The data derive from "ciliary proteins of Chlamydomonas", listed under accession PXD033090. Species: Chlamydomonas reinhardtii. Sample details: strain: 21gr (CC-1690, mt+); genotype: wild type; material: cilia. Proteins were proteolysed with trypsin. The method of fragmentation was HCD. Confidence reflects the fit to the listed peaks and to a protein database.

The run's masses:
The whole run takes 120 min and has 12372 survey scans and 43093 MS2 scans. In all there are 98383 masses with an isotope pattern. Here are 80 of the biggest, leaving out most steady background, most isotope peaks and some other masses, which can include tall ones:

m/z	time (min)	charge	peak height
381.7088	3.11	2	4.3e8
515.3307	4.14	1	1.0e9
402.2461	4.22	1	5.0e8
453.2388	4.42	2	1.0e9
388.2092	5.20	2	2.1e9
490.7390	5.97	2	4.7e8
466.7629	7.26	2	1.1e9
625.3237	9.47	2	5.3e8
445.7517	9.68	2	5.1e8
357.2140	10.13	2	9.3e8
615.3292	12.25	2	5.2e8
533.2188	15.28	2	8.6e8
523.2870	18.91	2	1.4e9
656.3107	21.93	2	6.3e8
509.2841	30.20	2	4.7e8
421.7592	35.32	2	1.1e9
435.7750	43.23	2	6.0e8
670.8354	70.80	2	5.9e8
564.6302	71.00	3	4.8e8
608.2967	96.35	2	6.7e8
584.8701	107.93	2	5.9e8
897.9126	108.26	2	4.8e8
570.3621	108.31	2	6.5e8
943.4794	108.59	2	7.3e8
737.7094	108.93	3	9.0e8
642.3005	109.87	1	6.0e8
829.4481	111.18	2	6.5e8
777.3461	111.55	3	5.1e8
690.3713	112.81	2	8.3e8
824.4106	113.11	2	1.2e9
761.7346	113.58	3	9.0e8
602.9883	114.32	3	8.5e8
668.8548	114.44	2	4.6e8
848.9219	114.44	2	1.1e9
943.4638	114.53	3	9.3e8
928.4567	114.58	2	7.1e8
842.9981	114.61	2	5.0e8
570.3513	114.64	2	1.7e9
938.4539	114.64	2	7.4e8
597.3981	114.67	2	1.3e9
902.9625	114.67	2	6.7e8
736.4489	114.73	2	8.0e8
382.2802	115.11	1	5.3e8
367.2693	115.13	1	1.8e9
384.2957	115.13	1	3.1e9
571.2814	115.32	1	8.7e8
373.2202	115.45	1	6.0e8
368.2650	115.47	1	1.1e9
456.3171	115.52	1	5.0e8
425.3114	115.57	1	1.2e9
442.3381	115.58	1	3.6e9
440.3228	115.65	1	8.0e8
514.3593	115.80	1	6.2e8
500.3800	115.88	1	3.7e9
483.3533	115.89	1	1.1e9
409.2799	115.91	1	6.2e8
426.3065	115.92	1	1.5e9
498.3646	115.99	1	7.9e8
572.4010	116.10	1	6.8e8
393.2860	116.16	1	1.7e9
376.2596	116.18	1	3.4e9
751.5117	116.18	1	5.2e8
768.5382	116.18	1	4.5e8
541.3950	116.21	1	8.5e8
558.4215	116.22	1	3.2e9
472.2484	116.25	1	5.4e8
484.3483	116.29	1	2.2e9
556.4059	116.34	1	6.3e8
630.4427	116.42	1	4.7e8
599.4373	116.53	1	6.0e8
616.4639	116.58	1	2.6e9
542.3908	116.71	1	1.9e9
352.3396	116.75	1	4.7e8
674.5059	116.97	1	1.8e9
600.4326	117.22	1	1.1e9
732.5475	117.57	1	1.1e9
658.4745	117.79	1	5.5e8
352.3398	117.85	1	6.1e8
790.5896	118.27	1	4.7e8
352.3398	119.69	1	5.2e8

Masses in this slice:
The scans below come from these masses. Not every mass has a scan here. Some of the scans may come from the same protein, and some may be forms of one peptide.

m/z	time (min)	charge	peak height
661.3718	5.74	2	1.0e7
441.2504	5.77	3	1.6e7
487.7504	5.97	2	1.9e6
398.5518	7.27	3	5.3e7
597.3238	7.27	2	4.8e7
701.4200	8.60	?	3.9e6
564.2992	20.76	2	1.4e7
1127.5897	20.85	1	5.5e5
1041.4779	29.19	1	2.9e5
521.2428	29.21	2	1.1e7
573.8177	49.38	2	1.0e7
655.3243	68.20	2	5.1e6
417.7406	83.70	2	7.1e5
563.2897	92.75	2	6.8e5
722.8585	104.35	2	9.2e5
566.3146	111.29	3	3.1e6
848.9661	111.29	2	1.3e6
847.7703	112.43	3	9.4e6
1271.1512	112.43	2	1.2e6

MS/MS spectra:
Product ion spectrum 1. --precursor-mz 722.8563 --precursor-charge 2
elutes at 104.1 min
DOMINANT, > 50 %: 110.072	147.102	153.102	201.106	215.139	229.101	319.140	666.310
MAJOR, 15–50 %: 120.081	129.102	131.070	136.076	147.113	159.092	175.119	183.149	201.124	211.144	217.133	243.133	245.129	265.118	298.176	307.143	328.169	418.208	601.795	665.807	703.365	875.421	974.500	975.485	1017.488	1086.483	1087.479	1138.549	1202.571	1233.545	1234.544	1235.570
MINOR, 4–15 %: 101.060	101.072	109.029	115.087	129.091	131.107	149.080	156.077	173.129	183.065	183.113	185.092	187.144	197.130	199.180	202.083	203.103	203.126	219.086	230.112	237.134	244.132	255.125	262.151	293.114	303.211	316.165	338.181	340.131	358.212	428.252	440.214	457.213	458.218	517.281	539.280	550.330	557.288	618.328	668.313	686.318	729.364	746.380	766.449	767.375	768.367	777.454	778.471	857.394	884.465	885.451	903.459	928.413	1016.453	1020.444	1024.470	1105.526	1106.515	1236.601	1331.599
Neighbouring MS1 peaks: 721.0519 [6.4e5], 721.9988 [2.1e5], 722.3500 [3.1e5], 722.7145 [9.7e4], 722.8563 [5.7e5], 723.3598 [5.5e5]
Assigned peaks:
y(2) +HY 319.140
y(3) +V 418.208
y(4) +V 517.281
y(5) +T 618.328
y(6) +Q 746.380
y(7) +E 875.421
y(8) +V 974.500
y(9) +M 1105.526
y(10) +P 1202.571
y(10)^2 601.795
y(11)^2 +E 666.310
b(2) +LE 243.133
y(6)-NH3 729.364
a(2) 215.139
internal PMV 328.169
internal QTVV 428.252
internal EPMV 457.213
internal PMVEQT 686.318
immonium Q 101.072
immonium H 110.072
immonium Y 136.076
Rank 1: LEPMVEQTVVHY
How sure: 90%
Lower-ranked matches: none close

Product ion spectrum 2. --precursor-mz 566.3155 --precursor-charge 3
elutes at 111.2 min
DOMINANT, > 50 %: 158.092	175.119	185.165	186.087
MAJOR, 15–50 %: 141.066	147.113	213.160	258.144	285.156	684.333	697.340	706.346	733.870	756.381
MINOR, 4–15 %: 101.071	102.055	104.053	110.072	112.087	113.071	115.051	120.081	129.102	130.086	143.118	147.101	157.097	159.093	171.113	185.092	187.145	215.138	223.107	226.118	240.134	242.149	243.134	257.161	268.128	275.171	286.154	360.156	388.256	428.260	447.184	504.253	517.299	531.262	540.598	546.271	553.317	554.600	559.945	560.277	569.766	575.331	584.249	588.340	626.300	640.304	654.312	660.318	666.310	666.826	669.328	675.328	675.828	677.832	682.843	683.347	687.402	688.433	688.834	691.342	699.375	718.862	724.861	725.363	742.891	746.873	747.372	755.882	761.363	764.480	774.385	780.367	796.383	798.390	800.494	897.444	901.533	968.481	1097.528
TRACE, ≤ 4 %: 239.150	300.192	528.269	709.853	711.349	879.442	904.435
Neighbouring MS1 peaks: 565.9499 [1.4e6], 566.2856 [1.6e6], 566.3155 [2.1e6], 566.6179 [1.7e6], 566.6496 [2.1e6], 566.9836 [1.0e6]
Assigned peaks:
y(1) +K 147.113
y(2) +Q 275.171
y(3) +I 388.256
y(4) +E 517.299
y(5) +A 588.340
y(6) +V 687.402
y(7) +I 800.494
y(8) +T 901.533
y(12)^2 699.375
y(13)^2 +S 742.891
b(2) +LV 213.160
b(3) +S 300.192
b(8) 897.444
y(1)-H2O 129.102
y(1)-NH3 130.086
y(2)-H2O 257.161
y(2)-NH3 258.144
y(5)-NH3^2 286.154
b(8)-H2O 879.442
a(2) 185.165
internal PFD 360.156
internal PFDHTI 711.349
immonium Q 101.071
immonium E 102.055
immonium H 110.072
immonium F 120.081
Rank 1: LVSPFDHTIVAEIQK
How sure: 99%
Lower-ranked matches: none close

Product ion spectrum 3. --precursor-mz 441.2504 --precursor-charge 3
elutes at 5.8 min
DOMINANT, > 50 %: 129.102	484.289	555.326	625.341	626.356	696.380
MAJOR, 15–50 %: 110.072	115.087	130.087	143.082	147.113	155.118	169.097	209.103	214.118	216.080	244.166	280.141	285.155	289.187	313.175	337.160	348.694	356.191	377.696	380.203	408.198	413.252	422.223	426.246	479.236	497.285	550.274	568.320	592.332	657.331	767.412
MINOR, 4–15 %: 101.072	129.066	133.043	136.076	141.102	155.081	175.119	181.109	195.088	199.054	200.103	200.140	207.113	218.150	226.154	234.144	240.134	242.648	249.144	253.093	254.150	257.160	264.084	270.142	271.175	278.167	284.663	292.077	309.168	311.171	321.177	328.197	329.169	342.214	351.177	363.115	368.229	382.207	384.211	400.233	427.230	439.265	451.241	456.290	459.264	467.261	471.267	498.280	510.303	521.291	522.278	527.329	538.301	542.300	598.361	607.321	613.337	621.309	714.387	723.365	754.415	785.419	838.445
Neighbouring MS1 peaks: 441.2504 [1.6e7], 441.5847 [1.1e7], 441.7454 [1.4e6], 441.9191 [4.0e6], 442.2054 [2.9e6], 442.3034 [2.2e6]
Assigned peaks:
y(1) +K 147.113
y(2) +A 218.150
y(3) +A 289.187
y(4) +H 426.246
y(5) +A 497.285
y(5)^2 249.144
y(6) +A 568.320
y(6)^2 284.663
y(7) +G 625.341
y(7)^2 313.175
y(8) +A 696.380
y(8)^2 348.694
y(9) +A 767.412
y(9)^2 384.211
y(10) +A 838.445
b(2) +KA 200.140
b(3) +A 271.175
b(4) +A 342.214
b(5) +A 413.252
b(6) +A 484.289
b(6)^2 242.648
b(7) +A 555.326
b(7)^2 278.167
b(8) +A 626.356
b(10) +AG 754.415
y(1)-H2O 129.102
y(1)-NH3 130.087
b(3)-NH3 254.150
b(6)-NH3 467.261
b(7)-NH3 538.301
a(6) 456.290
a(7) 527.329
internal AG-CO 101.072
internal AA-CO 115.087
internal AG 129.066
internal AA 143.082
internal AH-CO 181.109
internal AAG 200.103
internal AH 209.103
internal AAA 214.118
internal AAH 280.141
internal AAAA 285.155
internal GAAH 337.160
internal AAHA 351.177
immonium H 110.072
Rank 1: KAAAAAAAAGAAHAAK
How sure: 99%
Lower-ranked matches: none close

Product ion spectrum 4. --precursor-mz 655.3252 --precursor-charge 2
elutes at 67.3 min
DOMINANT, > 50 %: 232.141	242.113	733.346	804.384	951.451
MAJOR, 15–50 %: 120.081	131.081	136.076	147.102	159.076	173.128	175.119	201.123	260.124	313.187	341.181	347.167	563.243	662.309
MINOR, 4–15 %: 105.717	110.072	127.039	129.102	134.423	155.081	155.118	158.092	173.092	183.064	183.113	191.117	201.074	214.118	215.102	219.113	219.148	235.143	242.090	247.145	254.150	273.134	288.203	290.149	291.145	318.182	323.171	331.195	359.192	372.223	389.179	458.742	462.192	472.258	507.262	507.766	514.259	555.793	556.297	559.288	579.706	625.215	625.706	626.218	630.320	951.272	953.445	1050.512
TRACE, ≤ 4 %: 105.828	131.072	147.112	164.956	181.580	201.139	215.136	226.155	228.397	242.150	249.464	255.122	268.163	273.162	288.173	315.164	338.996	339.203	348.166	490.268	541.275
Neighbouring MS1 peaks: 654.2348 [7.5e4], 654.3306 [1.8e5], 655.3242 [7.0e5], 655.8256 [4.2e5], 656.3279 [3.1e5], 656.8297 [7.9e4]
Assigned peaks:
y(1) +R 175.119
y(2) +G 232.141
y(3) +D 347.167
y(4) +D 462.192
y(5) +T 563.243
y(6) +V 662.309
y(7) +A 733.346
y(8) +A 804.384
y(9) +F 951.451
y(10) +V 1050.512
b(2) +SA 159.076
b(3) +T 260.124
b(4) +V 359.192
y(1)-NH3 158.092
b(3)-H2O 242.113
b(4)-H2O 341.181
b(6)-H2O 559.288
b(7)-H2O 630.320
a(2) 131.081
a(4) 331.195
internal AT-H2O 155.081
internal AT 173.092
internal TV-CO 173.128
internal TV-H2O 183.113
internal FA-CO 191.117
internal TV 201.123
internal FA 219.113
internal VF-CO 219.148
internal AAV 242.150
internal VF 247.145
internal FAA 290.149
internal VFA 318.182
immonium F 120.081
Rank 1: SATVFAAVTDDGR
How sure: 99%
Lower-ranked matches: none close

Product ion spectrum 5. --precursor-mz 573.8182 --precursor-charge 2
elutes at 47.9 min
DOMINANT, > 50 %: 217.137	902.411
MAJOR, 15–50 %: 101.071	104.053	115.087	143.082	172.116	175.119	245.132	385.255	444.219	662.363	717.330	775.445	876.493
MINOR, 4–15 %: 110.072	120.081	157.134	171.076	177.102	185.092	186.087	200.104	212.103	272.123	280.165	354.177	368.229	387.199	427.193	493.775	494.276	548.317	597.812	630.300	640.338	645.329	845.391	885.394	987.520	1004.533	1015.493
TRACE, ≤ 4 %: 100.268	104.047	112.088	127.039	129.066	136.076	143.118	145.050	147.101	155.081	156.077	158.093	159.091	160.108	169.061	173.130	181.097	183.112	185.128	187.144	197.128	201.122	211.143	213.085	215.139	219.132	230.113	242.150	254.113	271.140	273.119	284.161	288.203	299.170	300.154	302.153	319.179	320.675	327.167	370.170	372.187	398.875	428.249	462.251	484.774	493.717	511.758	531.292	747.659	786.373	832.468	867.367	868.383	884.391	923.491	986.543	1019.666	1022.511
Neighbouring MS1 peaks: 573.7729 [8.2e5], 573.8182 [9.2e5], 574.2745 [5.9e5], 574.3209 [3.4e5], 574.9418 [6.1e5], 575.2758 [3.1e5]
Assigned peaks:
y(1) +R 175.119
y(2) +L 288.203
y(3) +P 385.255
y(4) +Y 548.317
y(5) +N 662.363
y(6) +L 775.445
y(7) +T 876.493
b(2) +AA 143.082
b(3) +Q 271.140
b(4) +T 372.187
y(1)-NH3 158.093
y(3)-NH3 368.229
y(4)-NH3 531.292
y(5)-NH3 645.329
y(8)-H2O 986.543
y(8)-NH3 987.520
y(8)-H2O^2 493.775
b(3)-NH3 254.113
b(4)-H2O 354.177
a(2) 115.087
immonium Q 101.071
immonium R-NH3 112.088
immonium Y 136.076
y(8)-H2O^2 M+1 494.276
Rank 1: AAQTLNYPLR
How sure: 99%
Lower-ranked matches: none close
Looks chimeric with: MIGQSWGPDR (2+, m/z 573.77): b(2) 245.132, b(3) 302.153, y(3) 387.199, y(4) 444.219, y(5) 630.300, y(6) 717.330, y(7) 845.391, y(8) 902.411, y(9) 1015.493

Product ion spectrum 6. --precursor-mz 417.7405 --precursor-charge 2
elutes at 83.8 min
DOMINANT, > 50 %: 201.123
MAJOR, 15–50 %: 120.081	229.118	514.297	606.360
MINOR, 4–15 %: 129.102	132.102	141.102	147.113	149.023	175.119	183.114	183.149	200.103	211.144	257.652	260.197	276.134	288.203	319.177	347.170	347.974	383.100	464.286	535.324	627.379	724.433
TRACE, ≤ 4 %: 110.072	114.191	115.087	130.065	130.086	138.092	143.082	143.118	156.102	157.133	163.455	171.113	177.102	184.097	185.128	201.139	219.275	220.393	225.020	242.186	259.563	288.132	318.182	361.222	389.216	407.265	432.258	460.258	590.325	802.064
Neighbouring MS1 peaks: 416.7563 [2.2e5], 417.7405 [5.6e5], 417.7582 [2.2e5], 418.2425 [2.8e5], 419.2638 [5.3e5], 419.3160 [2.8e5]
Assigned peaks:
y(1) +K 147.113
y(2) +L 260.197
y(3) +F 407.265
y(4) +G 464.286
y(5) +A 535.324
y(6) +A 606.360
b(2) +DL 229.118
y(1)-H2O 129.102
y(1)-NH3 130.086
y(2)-H2O 242.186
a(2) 201.123
internal AA-CO 115.087
internal AA 143.082
internal LA-CO 157.133
internal LA 185.128
internal AAG 200.103
internal AGF 276.134
internal GFL 318.182
internal AAGF 347.170
internal AGFL 389.216
immonium F 120.081
Rank 1: DLAAGFLK
How sure: 99%
Lower-ranked matches: none close

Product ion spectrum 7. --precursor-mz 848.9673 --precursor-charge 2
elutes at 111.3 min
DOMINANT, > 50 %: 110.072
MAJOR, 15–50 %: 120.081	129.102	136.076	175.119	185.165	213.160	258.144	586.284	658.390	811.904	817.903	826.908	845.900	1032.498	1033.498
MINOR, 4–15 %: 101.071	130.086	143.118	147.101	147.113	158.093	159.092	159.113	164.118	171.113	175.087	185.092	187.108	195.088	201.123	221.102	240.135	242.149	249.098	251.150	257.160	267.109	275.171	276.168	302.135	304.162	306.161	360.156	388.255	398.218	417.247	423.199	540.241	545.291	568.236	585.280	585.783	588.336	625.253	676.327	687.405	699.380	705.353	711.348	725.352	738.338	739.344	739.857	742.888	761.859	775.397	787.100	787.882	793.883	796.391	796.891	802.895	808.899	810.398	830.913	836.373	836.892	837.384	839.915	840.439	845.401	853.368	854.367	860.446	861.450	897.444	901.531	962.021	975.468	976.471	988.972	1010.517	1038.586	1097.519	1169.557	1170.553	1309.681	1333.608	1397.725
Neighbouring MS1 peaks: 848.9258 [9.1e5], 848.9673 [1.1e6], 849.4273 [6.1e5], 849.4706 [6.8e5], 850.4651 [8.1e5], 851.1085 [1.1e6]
The same neutral mass as scan 2, in a different charge state and at about the same time. Recurring here: that scan's y(1), y(2), y(3), y(5), y(6), y(8), y(12)^2 and y(13)^2.
Assigned peaks:
y(1) +K 147.113
y(2) +Q 275.171
y(3) +I 388.255
y(5) +AE 588.336
y(6) +V 687.405
y(8) +TI 901.531
y(9) +H 1038.586
y(12) +PFD 1397.725
y(12)^2 699.380
y(13)^2 +S 742.888
b(2) +LV 213.160
b(7) 796.391
b(8) +T 897.444
b(9) +I 1010.517
b(12) +VAE 1309.681
y(1)-H2O 129.102
y(1)-NH3 130.086
y(2)-H2O 257.160
y(2)-NH3 258.144
a(2) 185.165
parent-NH3^2 840.439
internal PFD 360.156
internal PFDHTI 711.348
immonium Q 101.071
immonium H 110.072
immonium F 120.081
Rank 1: LVSPFDHTIVAEIQK
How sure: 99%
Lower-ranked matches: none close

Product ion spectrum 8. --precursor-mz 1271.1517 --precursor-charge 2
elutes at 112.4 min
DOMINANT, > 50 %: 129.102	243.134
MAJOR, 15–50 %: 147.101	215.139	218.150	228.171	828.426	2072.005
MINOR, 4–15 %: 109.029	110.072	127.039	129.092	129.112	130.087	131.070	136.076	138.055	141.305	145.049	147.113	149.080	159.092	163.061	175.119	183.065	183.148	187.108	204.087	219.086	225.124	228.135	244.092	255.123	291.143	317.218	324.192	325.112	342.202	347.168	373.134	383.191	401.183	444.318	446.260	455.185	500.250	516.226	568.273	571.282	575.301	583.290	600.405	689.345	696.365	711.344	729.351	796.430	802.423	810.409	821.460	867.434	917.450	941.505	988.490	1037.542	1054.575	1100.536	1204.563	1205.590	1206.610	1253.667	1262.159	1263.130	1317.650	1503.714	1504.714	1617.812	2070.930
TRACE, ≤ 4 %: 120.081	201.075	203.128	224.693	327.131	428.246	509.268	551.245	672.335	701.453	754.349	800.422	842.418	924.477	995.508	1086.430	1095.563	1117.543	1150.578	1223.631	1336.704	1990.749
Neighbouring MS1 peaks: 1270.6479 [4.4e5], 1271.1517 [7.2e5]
Assigned peaks:
y(1) +K 147.113
y(2) +A 218.150
y(3) +V 317.218
y(4) +E 446.260
y(5) +E 575.301
y(6) +N 689.345
y(7) +L 802.423
y(8) +D 917.450
y(9) +A 988.490
y(10) +E 1117.543
y(11) +S 1204.563
y(12) +L 1317.650
y(13) +W 1503.714
b(2) +EI 243.134
b(3) +V 342.202
b(7) 796.430
b(8) +Q 924.477
b(10) +LW 1223.631
b(11) +L 1336.704
y(1)-H2O 129.102
y(1)-NH3 130.087
y(4)-H2O 428.246
b(2)-H2O 225.124
b(3)-H2O 324.192
b(10)-NH3 1206.610
a(2) 215.139
internal PDN 327.131
internal NEE 373.134
internal PDNQ 455.185
internal PDNQL 568.273
internal PDNQLW 754.349
immonium W 159.092
y(13) M+1 1504.714
Rank 1: EIVKPDNQLWLSEADLNEEVAK via the M+1 peak
How sure: 99%
Lower-ranked matches: none close

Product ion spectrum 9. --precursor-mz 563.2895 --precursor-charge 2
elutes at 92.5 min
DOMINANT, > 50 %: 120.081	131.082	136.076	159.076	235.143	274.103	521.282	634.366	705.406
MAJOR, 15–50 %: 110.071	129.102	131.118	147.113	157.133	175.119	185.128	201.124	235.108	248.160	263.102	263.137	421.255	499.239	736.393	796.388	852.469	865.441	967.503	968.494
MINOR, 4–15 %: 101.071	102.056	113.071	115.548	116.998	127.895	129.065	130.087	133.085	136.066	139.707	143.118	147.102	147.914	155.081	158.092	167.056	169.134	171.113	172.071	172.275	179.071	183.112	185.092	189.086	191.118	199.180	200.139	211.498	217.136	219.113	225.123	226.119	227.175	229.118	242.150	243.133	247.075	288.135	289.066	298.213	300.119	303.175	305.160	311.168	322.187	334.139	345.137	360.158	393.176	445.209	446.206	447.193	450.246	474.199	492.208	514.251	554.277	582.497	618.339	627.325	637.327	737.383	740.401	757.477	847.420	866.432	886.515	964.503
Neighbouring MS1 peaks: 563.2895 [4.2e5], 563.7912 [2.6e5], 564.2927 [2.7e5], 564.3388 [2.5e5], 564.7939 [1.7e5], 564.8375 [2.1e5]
Assigned peaks:
y(1) +R 175.119
y(2) +F 322.187
y(3) +Q 450.246
y(4) +A 521.282
y(5) +I 634.366
y(6) +A 705.406
y(7) +F 852.469
y(8) +D 967.503
b(2) +SA 159.076
b(3) +D 274.103
b(5) +FA 492.208
y(1)-NH3 158.092
y(2)-NH3 305.160
b(5)-H2O 474.199
a(2) 131.082
parent-H2O^2 554.277
internal ADF 334.139
immonium Q 101.071
immonium F 120.081
Rank 1: SADFAIAQFR
How sure: 99%
Lower-ranked matches: none close

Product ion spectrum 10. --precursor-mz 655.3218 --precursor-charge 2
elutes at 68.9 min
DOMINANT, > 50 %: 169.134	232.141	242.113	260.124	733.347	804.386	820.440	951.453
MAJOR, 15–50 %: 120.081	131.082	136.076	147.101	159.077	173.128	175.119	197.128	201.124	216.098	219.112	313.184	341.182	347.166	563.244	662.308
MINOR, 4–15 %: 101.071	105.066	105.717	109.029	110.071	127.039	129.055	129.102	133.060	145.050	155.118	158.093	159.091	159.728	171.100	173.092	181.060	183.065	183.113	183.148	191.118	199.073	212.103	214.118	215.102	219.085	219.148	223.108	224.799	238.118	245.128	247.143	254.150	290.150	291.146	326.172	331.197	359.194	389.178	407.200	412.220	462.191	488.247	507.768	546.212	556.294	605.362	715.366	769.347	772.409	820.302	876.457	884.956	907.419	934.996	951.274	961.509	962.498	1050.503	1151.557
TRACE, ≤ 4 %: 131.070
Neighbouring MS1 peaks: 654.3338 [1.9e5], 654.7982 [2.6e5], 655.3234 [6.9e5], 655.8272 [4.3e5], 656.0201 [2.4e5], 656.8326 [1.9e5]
The same precursor as scan 4, but 2 min later. Shared peaks include that scan's y(2), y(3), y(4), y(5), y(6), y(7), y(8) and y(9).
Assigned peaks:
y(1) +R 175.119
y(2) +G 232.141
y(3) +D 347.166
y(4) +D 462.191
y(5) +T 563.244
y(6) +V 662.308
y(7) +A 733.347
y(8) +A 804.386
y(9) +F 951.453
y(11) +TV 1151.557
b(2) +SA 159.077
b(3) +T 260.124
b(4) +V 359.194
y(1)-NH3 158.093
y(5)-NH3 546.212
b(3)-H2O 242.113
b(4)-H2O 341.182
b(5)-H2O 488.247
a(2) 131.082
a(4) 331.197
internal AT 173.092
internal TV-CO 173.128
internal TV-H2O 183.113
internal FA-CO 191.118
internal TV 201.124
internal FA 219.112
internal VF-CO 219.148
internal VF 247.143
internal FAA 290.150
immonium F 120.081
Rank 1: SATVFAAVTDDGR
How sure: 99%
Lower-ranked matches: none close

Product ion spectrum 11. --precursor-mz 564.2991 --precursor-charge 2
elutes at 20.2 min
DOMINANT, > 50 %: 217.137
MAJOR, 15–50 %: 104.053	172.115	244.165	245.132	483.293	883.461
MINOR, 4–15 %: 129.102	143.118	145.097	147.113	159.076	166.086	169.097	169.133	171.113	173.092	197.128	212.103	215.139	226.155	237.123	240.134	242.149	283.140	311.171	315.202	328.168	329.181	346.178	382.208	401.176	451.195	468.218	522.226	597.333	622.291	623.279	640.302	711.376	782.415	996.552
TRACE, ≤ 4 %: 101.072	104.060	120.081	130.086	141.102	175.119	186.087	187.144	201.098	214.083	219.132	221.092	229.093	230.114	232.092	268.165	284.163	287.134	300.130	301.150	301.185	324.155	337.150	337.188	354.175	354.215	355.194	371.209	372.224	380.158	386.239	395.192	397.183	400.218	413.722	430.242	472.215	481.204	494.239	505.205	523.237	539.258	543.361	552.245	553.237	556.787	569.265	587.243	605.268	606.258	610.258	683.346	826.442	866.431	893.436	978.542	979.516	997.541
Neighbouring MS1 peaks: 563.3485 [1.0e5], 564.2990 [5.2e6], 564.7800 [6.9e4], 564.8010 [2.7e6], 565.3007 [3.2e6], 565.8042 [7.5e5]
Assigned peaks:
y(1) +K 147.113
y(2) +P 244.165
y(3) +A 315.202
y(4) +A 386.239
y(5) +P 483.293
y(5)^2 242.149
y(6) +N 597.333
y(7) +N 711.376
y(8) +A 782.415
y(9) +T 883.461
y(10) +L 996.552
b(2) +ML 245.132
b(3) +T 346.178
y(1)-H2O 129.102
y(1)-NH3 130.086
y(2)-H2O 226.155
y(10)-H2O 978.542
y(10)-NH3 979.516
b(3)-H2O 328.168
a(2) 217.137
internal PA-CO 141.102
internal TA-CO 145.097
internal PA 169.097
internal TA 173.092
internal AN 186.087
internal LT-CO 187.144
internal LT-H2O 197.128
internal NN-CO 201.098
internal NP 212.103
internal LT 215.139
internal NN 229.093
internal PAA 240.134
internal NPA 283.140
internal TAN 287.134
internal ANN 300.130
internal PAAP 337.188
internal NPAA 354.175
internal ANNP 397.183
internal LTAN 400.218
internal TANN 401.176
immonium M 104.053
Rank 1: MLTANNPAAPK
How sure: 99%
Lower-ranked matches: none close

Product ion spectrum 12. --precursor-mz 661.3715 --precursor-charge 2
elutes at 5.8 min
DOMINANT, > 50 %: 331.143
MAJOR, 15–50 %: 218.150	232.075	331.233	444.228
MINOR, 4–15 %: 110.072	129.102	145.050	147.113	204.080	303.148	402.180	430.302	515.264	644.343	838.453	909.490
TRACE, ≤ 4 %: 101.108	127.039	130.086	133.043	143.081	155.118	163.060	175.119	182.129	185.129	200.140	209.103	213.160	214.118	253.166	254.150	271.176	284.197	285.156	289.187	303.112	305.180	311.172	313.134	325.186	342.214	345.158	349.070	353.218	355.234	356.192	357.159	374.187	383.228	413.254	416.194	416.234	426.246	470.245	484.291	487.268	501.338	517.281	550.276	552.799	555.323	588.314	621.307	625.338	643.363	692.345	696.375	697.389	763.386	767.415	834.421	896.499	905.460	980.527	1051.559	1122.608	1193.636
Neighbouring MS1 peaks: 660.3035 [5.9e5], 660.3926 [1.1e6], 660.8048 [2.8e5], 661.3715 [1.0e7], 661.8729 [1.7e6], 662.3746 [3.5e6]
Same neutral mass as scan 3, at another charge and at about the same time. The peaks in common include that scan's y(1), y(2), y(3), y(4), y(7), y(8), y(9) and y(10).
Assigned peaks:
y(1) +K 147.113
y(2) +A 218.150
y(3) +A 289.187
y(4) +H 426.246
y(7) +GAA 625.338
y(8) +A 696.375
y(9) +A 767.415
y(10) +A 838.453
y(11) +A 909.490
y(12) +A 980.527
y(13) +A 1051.559
y(14) +A 1122.608
y(15) +A 1193.636
b(2) +KA 200.140
b(3) +A 271.176
b(4) +A 342.214
b(5) +A 413.254
b(6) +A 484.291
b(7) +A 555.323
b(12) 896.499
b(13)^2 +H 517.281
b(14)^2 +A 552.799
b(15)^2 +A 588.314
y(1)-H2O 129.102
y(1)-NH3 130.086
b(2)-H2O 182.129
b(3)-H2O 253.166
b(3)-NH3 254.150
b(4)-NH3 325.186
a(1) 101.108
internal AAA 214.118
internal AAAA 285.156
immonium H 110.072
Rank 1: KAAAAAAAAGAAHAAK
How sure: 99%
Lower-ranked matches: none close

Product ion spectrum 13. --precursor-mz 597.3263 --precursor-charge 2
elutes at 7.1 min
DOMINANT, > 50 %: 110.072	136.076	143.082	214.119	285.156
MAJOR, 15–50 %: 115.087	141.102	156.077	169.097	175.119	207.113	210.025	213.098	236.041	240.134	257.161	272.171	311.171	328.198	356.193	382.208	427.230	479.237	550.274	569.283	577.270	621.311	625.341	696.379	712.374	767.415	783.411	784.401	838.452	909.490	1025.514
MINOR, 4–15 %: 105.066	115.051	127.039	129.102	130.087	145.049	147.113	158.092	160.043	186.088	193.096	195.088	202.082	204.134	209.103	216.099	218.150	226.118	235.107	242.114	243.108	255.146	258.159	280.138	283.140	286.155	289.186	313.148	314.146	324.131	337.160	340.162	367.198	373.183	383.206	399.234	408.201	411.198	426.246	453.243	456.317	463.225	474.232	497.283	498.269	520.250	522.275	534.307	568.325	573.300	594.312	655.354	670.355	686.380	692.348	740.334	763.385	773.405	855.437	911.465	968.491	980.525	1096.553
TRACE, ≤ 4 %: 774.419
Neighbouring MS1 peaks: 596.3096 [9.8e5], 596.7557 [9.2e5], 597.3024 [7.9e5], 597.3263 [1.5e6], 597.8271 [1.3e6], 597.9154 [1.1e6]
Compared with scan 12, this peptide measures about 128.09 Da lighter. The peaks in common include scan 12's y(3), y(4), y(7), y(8), y(9), y(10), y(11) and y(12). Shifted by that mass: scan 12's b(3) to 143.082 (b(2) here), b(4) to 214.119 (b(3) here), b(5) to 285.156 (b(4) here), b(6) to 356.193 (b(5) here), b(7) to 427.230 (b(6) here).
Assigned peaks:
y(1) +K 147.113
y(2) +A 218.150
y(3) +A 289.186
y(4) +H 426.246
y(5) +A 497.283
y(6) +A 568.325
y(7) +G 625.341
y(8) +A 696.379
y(9) +A 767.415
y(10) +A 838.452
y(11) +A 909.490
y(12) +A 980.525
b(2) +AA 143.082
b(3) +A 214.119
b(4) +A 285.156
b(5) +A 356.193
b(6) +A 427.230
b(7) +A 498.269
y(1)-H2O 129.102
y(1)-NH3 130.087
a(2) 115.087
a(4) 257.161
a(5) 328.198
a(6) 399.234
internal AAH 280.138
internal GAAH 337.160
immonium H 110.072
Rank 1: AAAAAAAAGAAHAAK
How sure: 99%
Lower-ranked matches: none close

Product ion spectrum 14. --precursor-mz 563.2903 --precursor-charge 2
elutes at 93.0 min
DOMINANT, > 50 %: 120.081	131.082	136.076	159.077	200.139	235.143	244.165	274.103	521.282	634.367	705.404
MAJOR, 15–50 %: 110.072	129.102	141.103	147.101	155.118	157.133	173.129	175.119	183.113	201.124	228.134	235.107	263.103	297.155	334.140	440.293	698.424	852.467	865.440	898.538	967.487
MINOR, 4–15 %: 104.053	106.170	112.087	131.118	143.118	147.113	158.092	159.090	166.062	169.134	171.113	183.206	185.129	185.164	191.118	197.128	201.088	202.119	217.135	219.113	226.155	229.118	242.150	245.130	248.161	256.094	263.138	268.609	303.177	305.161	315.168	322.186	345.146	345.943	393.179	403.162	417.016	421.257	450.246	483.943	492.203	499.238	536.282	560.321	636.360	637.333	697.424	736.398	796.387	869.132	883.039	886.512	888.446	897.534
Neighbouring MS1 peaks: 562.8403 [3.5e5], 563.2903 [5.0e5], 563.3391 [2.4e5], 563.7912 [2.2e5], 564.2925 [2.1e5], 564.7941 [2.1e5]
Same precursor as scan 9. The peaks in common include scan 9's y(1), y(2), y(3), y(4), y(5), y(6), y(7) and y(8).
Assigned peaks:
y(1) +R 175.119
y(2) +F 322.186
y(3) +Q 450.246
y(4) +A 521.282
y(5) +I 634.367
y(6) +A 705.404
y(7) +F 852.467
y(8) +D 967.487
b(2) +SA 159.077
b(3) +D 274.103
b(5) +FA 492.203
y(1)-NH3 158.092
y(2)-NH3 305.161
b(3)-H2O 256.094
b(4)-H2O 403.162
a(2) 131.082
internal ADF 334.140
immonium R-NH3 112.087
immonium F 120.081
Rank 1: SADFAIAQFR
How sure: 99%
Lower-ranked matches: none close

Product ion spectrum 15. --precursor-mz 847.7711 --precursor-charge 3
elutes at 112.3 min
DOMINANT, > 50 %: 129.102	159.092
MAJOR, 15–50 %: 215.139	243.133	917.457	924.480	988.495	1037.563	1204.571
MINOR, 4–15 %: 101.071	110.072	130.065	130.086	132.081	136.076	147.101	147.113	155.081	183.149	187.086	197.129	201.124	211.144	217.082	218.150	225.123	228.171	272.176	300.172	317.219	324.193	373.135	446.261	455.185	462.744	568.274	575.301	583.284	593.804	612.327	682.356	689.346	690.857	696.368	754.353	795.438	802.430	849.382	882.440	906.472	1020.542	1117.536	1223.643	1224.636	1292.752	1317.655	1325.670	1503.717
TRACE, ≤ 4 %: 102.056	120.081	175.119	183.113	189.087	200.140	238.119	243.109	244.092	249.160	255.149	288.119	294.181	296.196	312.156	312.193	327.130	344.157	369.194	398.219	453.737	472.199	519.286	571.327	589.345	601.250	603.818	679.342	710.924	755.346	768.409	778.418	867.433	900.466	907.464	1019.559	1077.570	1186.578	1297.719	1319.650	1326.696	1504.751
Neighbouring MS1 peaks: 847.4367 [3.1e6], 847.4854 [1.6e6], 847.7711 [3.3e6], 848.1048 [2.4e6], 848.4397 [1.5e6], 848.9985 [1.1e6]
Assigned peaks:
y(1) +K 147.113
y(2) +A 218.150
y(3) +V 317.219
y(4) +E 446.261
y(5) +E 575.301
y(6) +N 689.346
y(7) +L 802.430
y(8) +D 917.457
y(9) +A 988.495
y(10) +E 1117.536
y(11) +S 1204.571
y(12) +L 1317.655
b(2) +EI 243.133
b(8) 924.480
b(8)^2 462.744
b(9) +L 1037.563
b(9)^2 519.286
b(10) +W 1223.643
b(10)^2 612.327
y(1)-H2O 129.102
y(1)-NH3 130.086
y(2)-H2O 200.140
y(2)-NH3 201.124
b(2)-H2O 225.123
b(3)-H2O 324.193
b(8)-H2O 906.472
b(8)-H2O^2 453.737
b(9)-H2O 1019.559
b(9)-NH3 1020.542
b(10)-NH3^2 603.818
a(1) 102.056
a(2) 215.139
internal SE-CO 189.087
internal SE 217.082
internal VK 228.171
internal NQ 243.109
internal NE 244.092
internal LW-CO 272.176
internal SEA 288.119
internal LW 300.172
internal PDN 327.130
internal NEE 373.135
internal PDNQL 568.274
internal PDNQLW 754.353
immonium Q 101.071
immonium W 159.092
b(10) M+1 1224.636
Rank 1: EIVKPDNQLWLSEADLNEEVAK via the M+1 peak
How sure: 99%
Lower-ranked matches: none close

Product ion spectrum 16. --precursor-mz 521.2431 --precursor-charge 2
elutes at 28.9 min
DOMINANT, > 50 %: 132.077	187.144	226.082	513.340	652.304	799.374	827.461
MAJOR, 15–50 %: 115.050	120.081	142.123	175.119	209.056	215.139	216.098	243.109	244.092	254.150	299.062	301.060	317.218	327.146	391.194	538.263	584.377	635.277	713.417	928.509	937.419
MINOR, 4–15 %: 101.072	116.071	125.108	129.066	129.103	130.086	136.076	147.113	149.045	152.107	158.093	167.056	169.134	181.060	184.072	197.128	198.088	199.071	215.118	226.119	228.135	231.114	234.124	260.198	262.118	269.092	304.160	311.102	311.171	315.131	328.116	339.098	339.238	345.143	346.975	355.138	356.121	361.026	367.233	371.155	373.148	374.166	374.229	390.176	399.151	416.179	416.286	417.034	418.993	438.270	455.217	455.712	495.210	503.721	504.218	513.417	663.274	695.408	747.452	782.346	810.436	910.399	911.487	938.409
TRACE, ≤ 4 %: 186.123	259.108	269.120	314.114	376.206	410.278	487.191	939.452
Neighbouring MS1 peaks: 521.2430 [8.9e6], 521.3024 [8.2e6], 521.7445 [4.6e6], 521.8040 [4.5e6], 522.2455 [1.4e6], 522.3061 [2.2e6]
Assigned peaks:
y(1) +R 175.119
y(2) +E 304.160
y(3) +S 391.194
y(4) +F 538.263
y(5) +N 652.304
y(6) +F 799.374
b(2) +NQ 243.109
b(3) +F 390.176
b(4) +N 504.218
y(1)-NH3 158.093
y(3)-NH3 374.166
y(5)-NH3 635.277
y(6)-NH3 782.346
y(7)-NH3 910.399
y(7)-H2O^2 455.217
b(2)-NH3 226.082
b(3)-NH3 373.148
b(4)-NH3 487.191
immonium Q 101.072
immonium F 120.081
Rank 1: NQFNFSER
How sure: 99%
Lower-ranked matches: none close
Looks chimeric with: ITNEAPVGIK (2+, m/z 521.30): y(1) 147.113, b(2) 215.139, y(2) 260.198, y(3) 317.218, y(4) 416.286, y(5) 513.340, y(6) 584.377, y(7) 713.417, y(8) 827.461, y(9) 928.509

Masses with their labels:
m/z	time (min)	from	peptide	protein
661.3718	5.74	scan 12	KAAAAAAAAGAAHAAK	a variant or close relative of ODA9
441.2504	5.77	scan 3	KAAAAAAAAGAAHAAK	a variant or close relative of ODA9
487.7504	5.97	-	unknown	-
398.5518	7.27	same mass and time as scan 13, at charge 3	AAAAAAAAGAAHAAK	a variant or close relative of ODA9
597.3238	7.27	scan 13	AAAAAAAAGAAHAAK	a variant or close relative of ODA9
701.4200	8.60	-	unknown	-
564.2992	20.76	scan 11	MLTANNPAAPK	ODA9
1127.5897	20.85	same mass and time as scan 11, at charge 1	MLTANNPAAPK	ODA9
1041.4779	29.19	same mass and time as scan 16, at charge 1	NQFNFSER	ODA9
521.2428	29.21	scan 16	NQFNFSER	ODA9
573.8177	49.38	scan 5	AAQTLNYPLR	ODA9
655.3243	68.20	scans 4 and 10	SATVFAAVTDDGR	a variant or close relative of ODA9
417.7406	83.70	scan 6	DLAAGFLK	Phospholipid-transporting ATPase (A0A2K3D560)
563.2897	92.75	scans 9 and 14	SADFAIAQFR	Phospholipid-transporting ATPase (A0A2K3D560)
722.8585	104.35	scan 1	LEPMVEQTVVHY	ODA9
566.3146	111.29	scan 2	LVSPFDHTIVAEIQK	Phospholipid-transporting ATPase (A0A2K3D560)
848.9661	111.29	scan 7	LVSPFDHTIVAEIQK	Phospholipid-transporting ATPase (A0A2K3D560)
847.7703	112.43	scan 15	EIVKPDNQLWLSEADLNEEVAK via the M+1 peak	ODA9
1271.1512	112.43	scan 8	EIVKPDNQLWLSEADLNEEVAK via the M+1 peak	ODA9

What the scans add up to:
- Scans 1, 3, 4, 5, 8, 10, 11, 12, 13, 15 and 16: 8 peptides of Dynein, 78 kDa intermediate chain, flagellar outer arm (ODA9, Q39578) or of its close relatives.
- Scans 2, 6, 7, 9 and 14: 3 peptides of Phospholipid-transporting ATPase (CHLRE_12g536000v5, A0A2K3D560). These scans cover residues 798-805, 870-879 and 1116-1130 of its 1417 residues.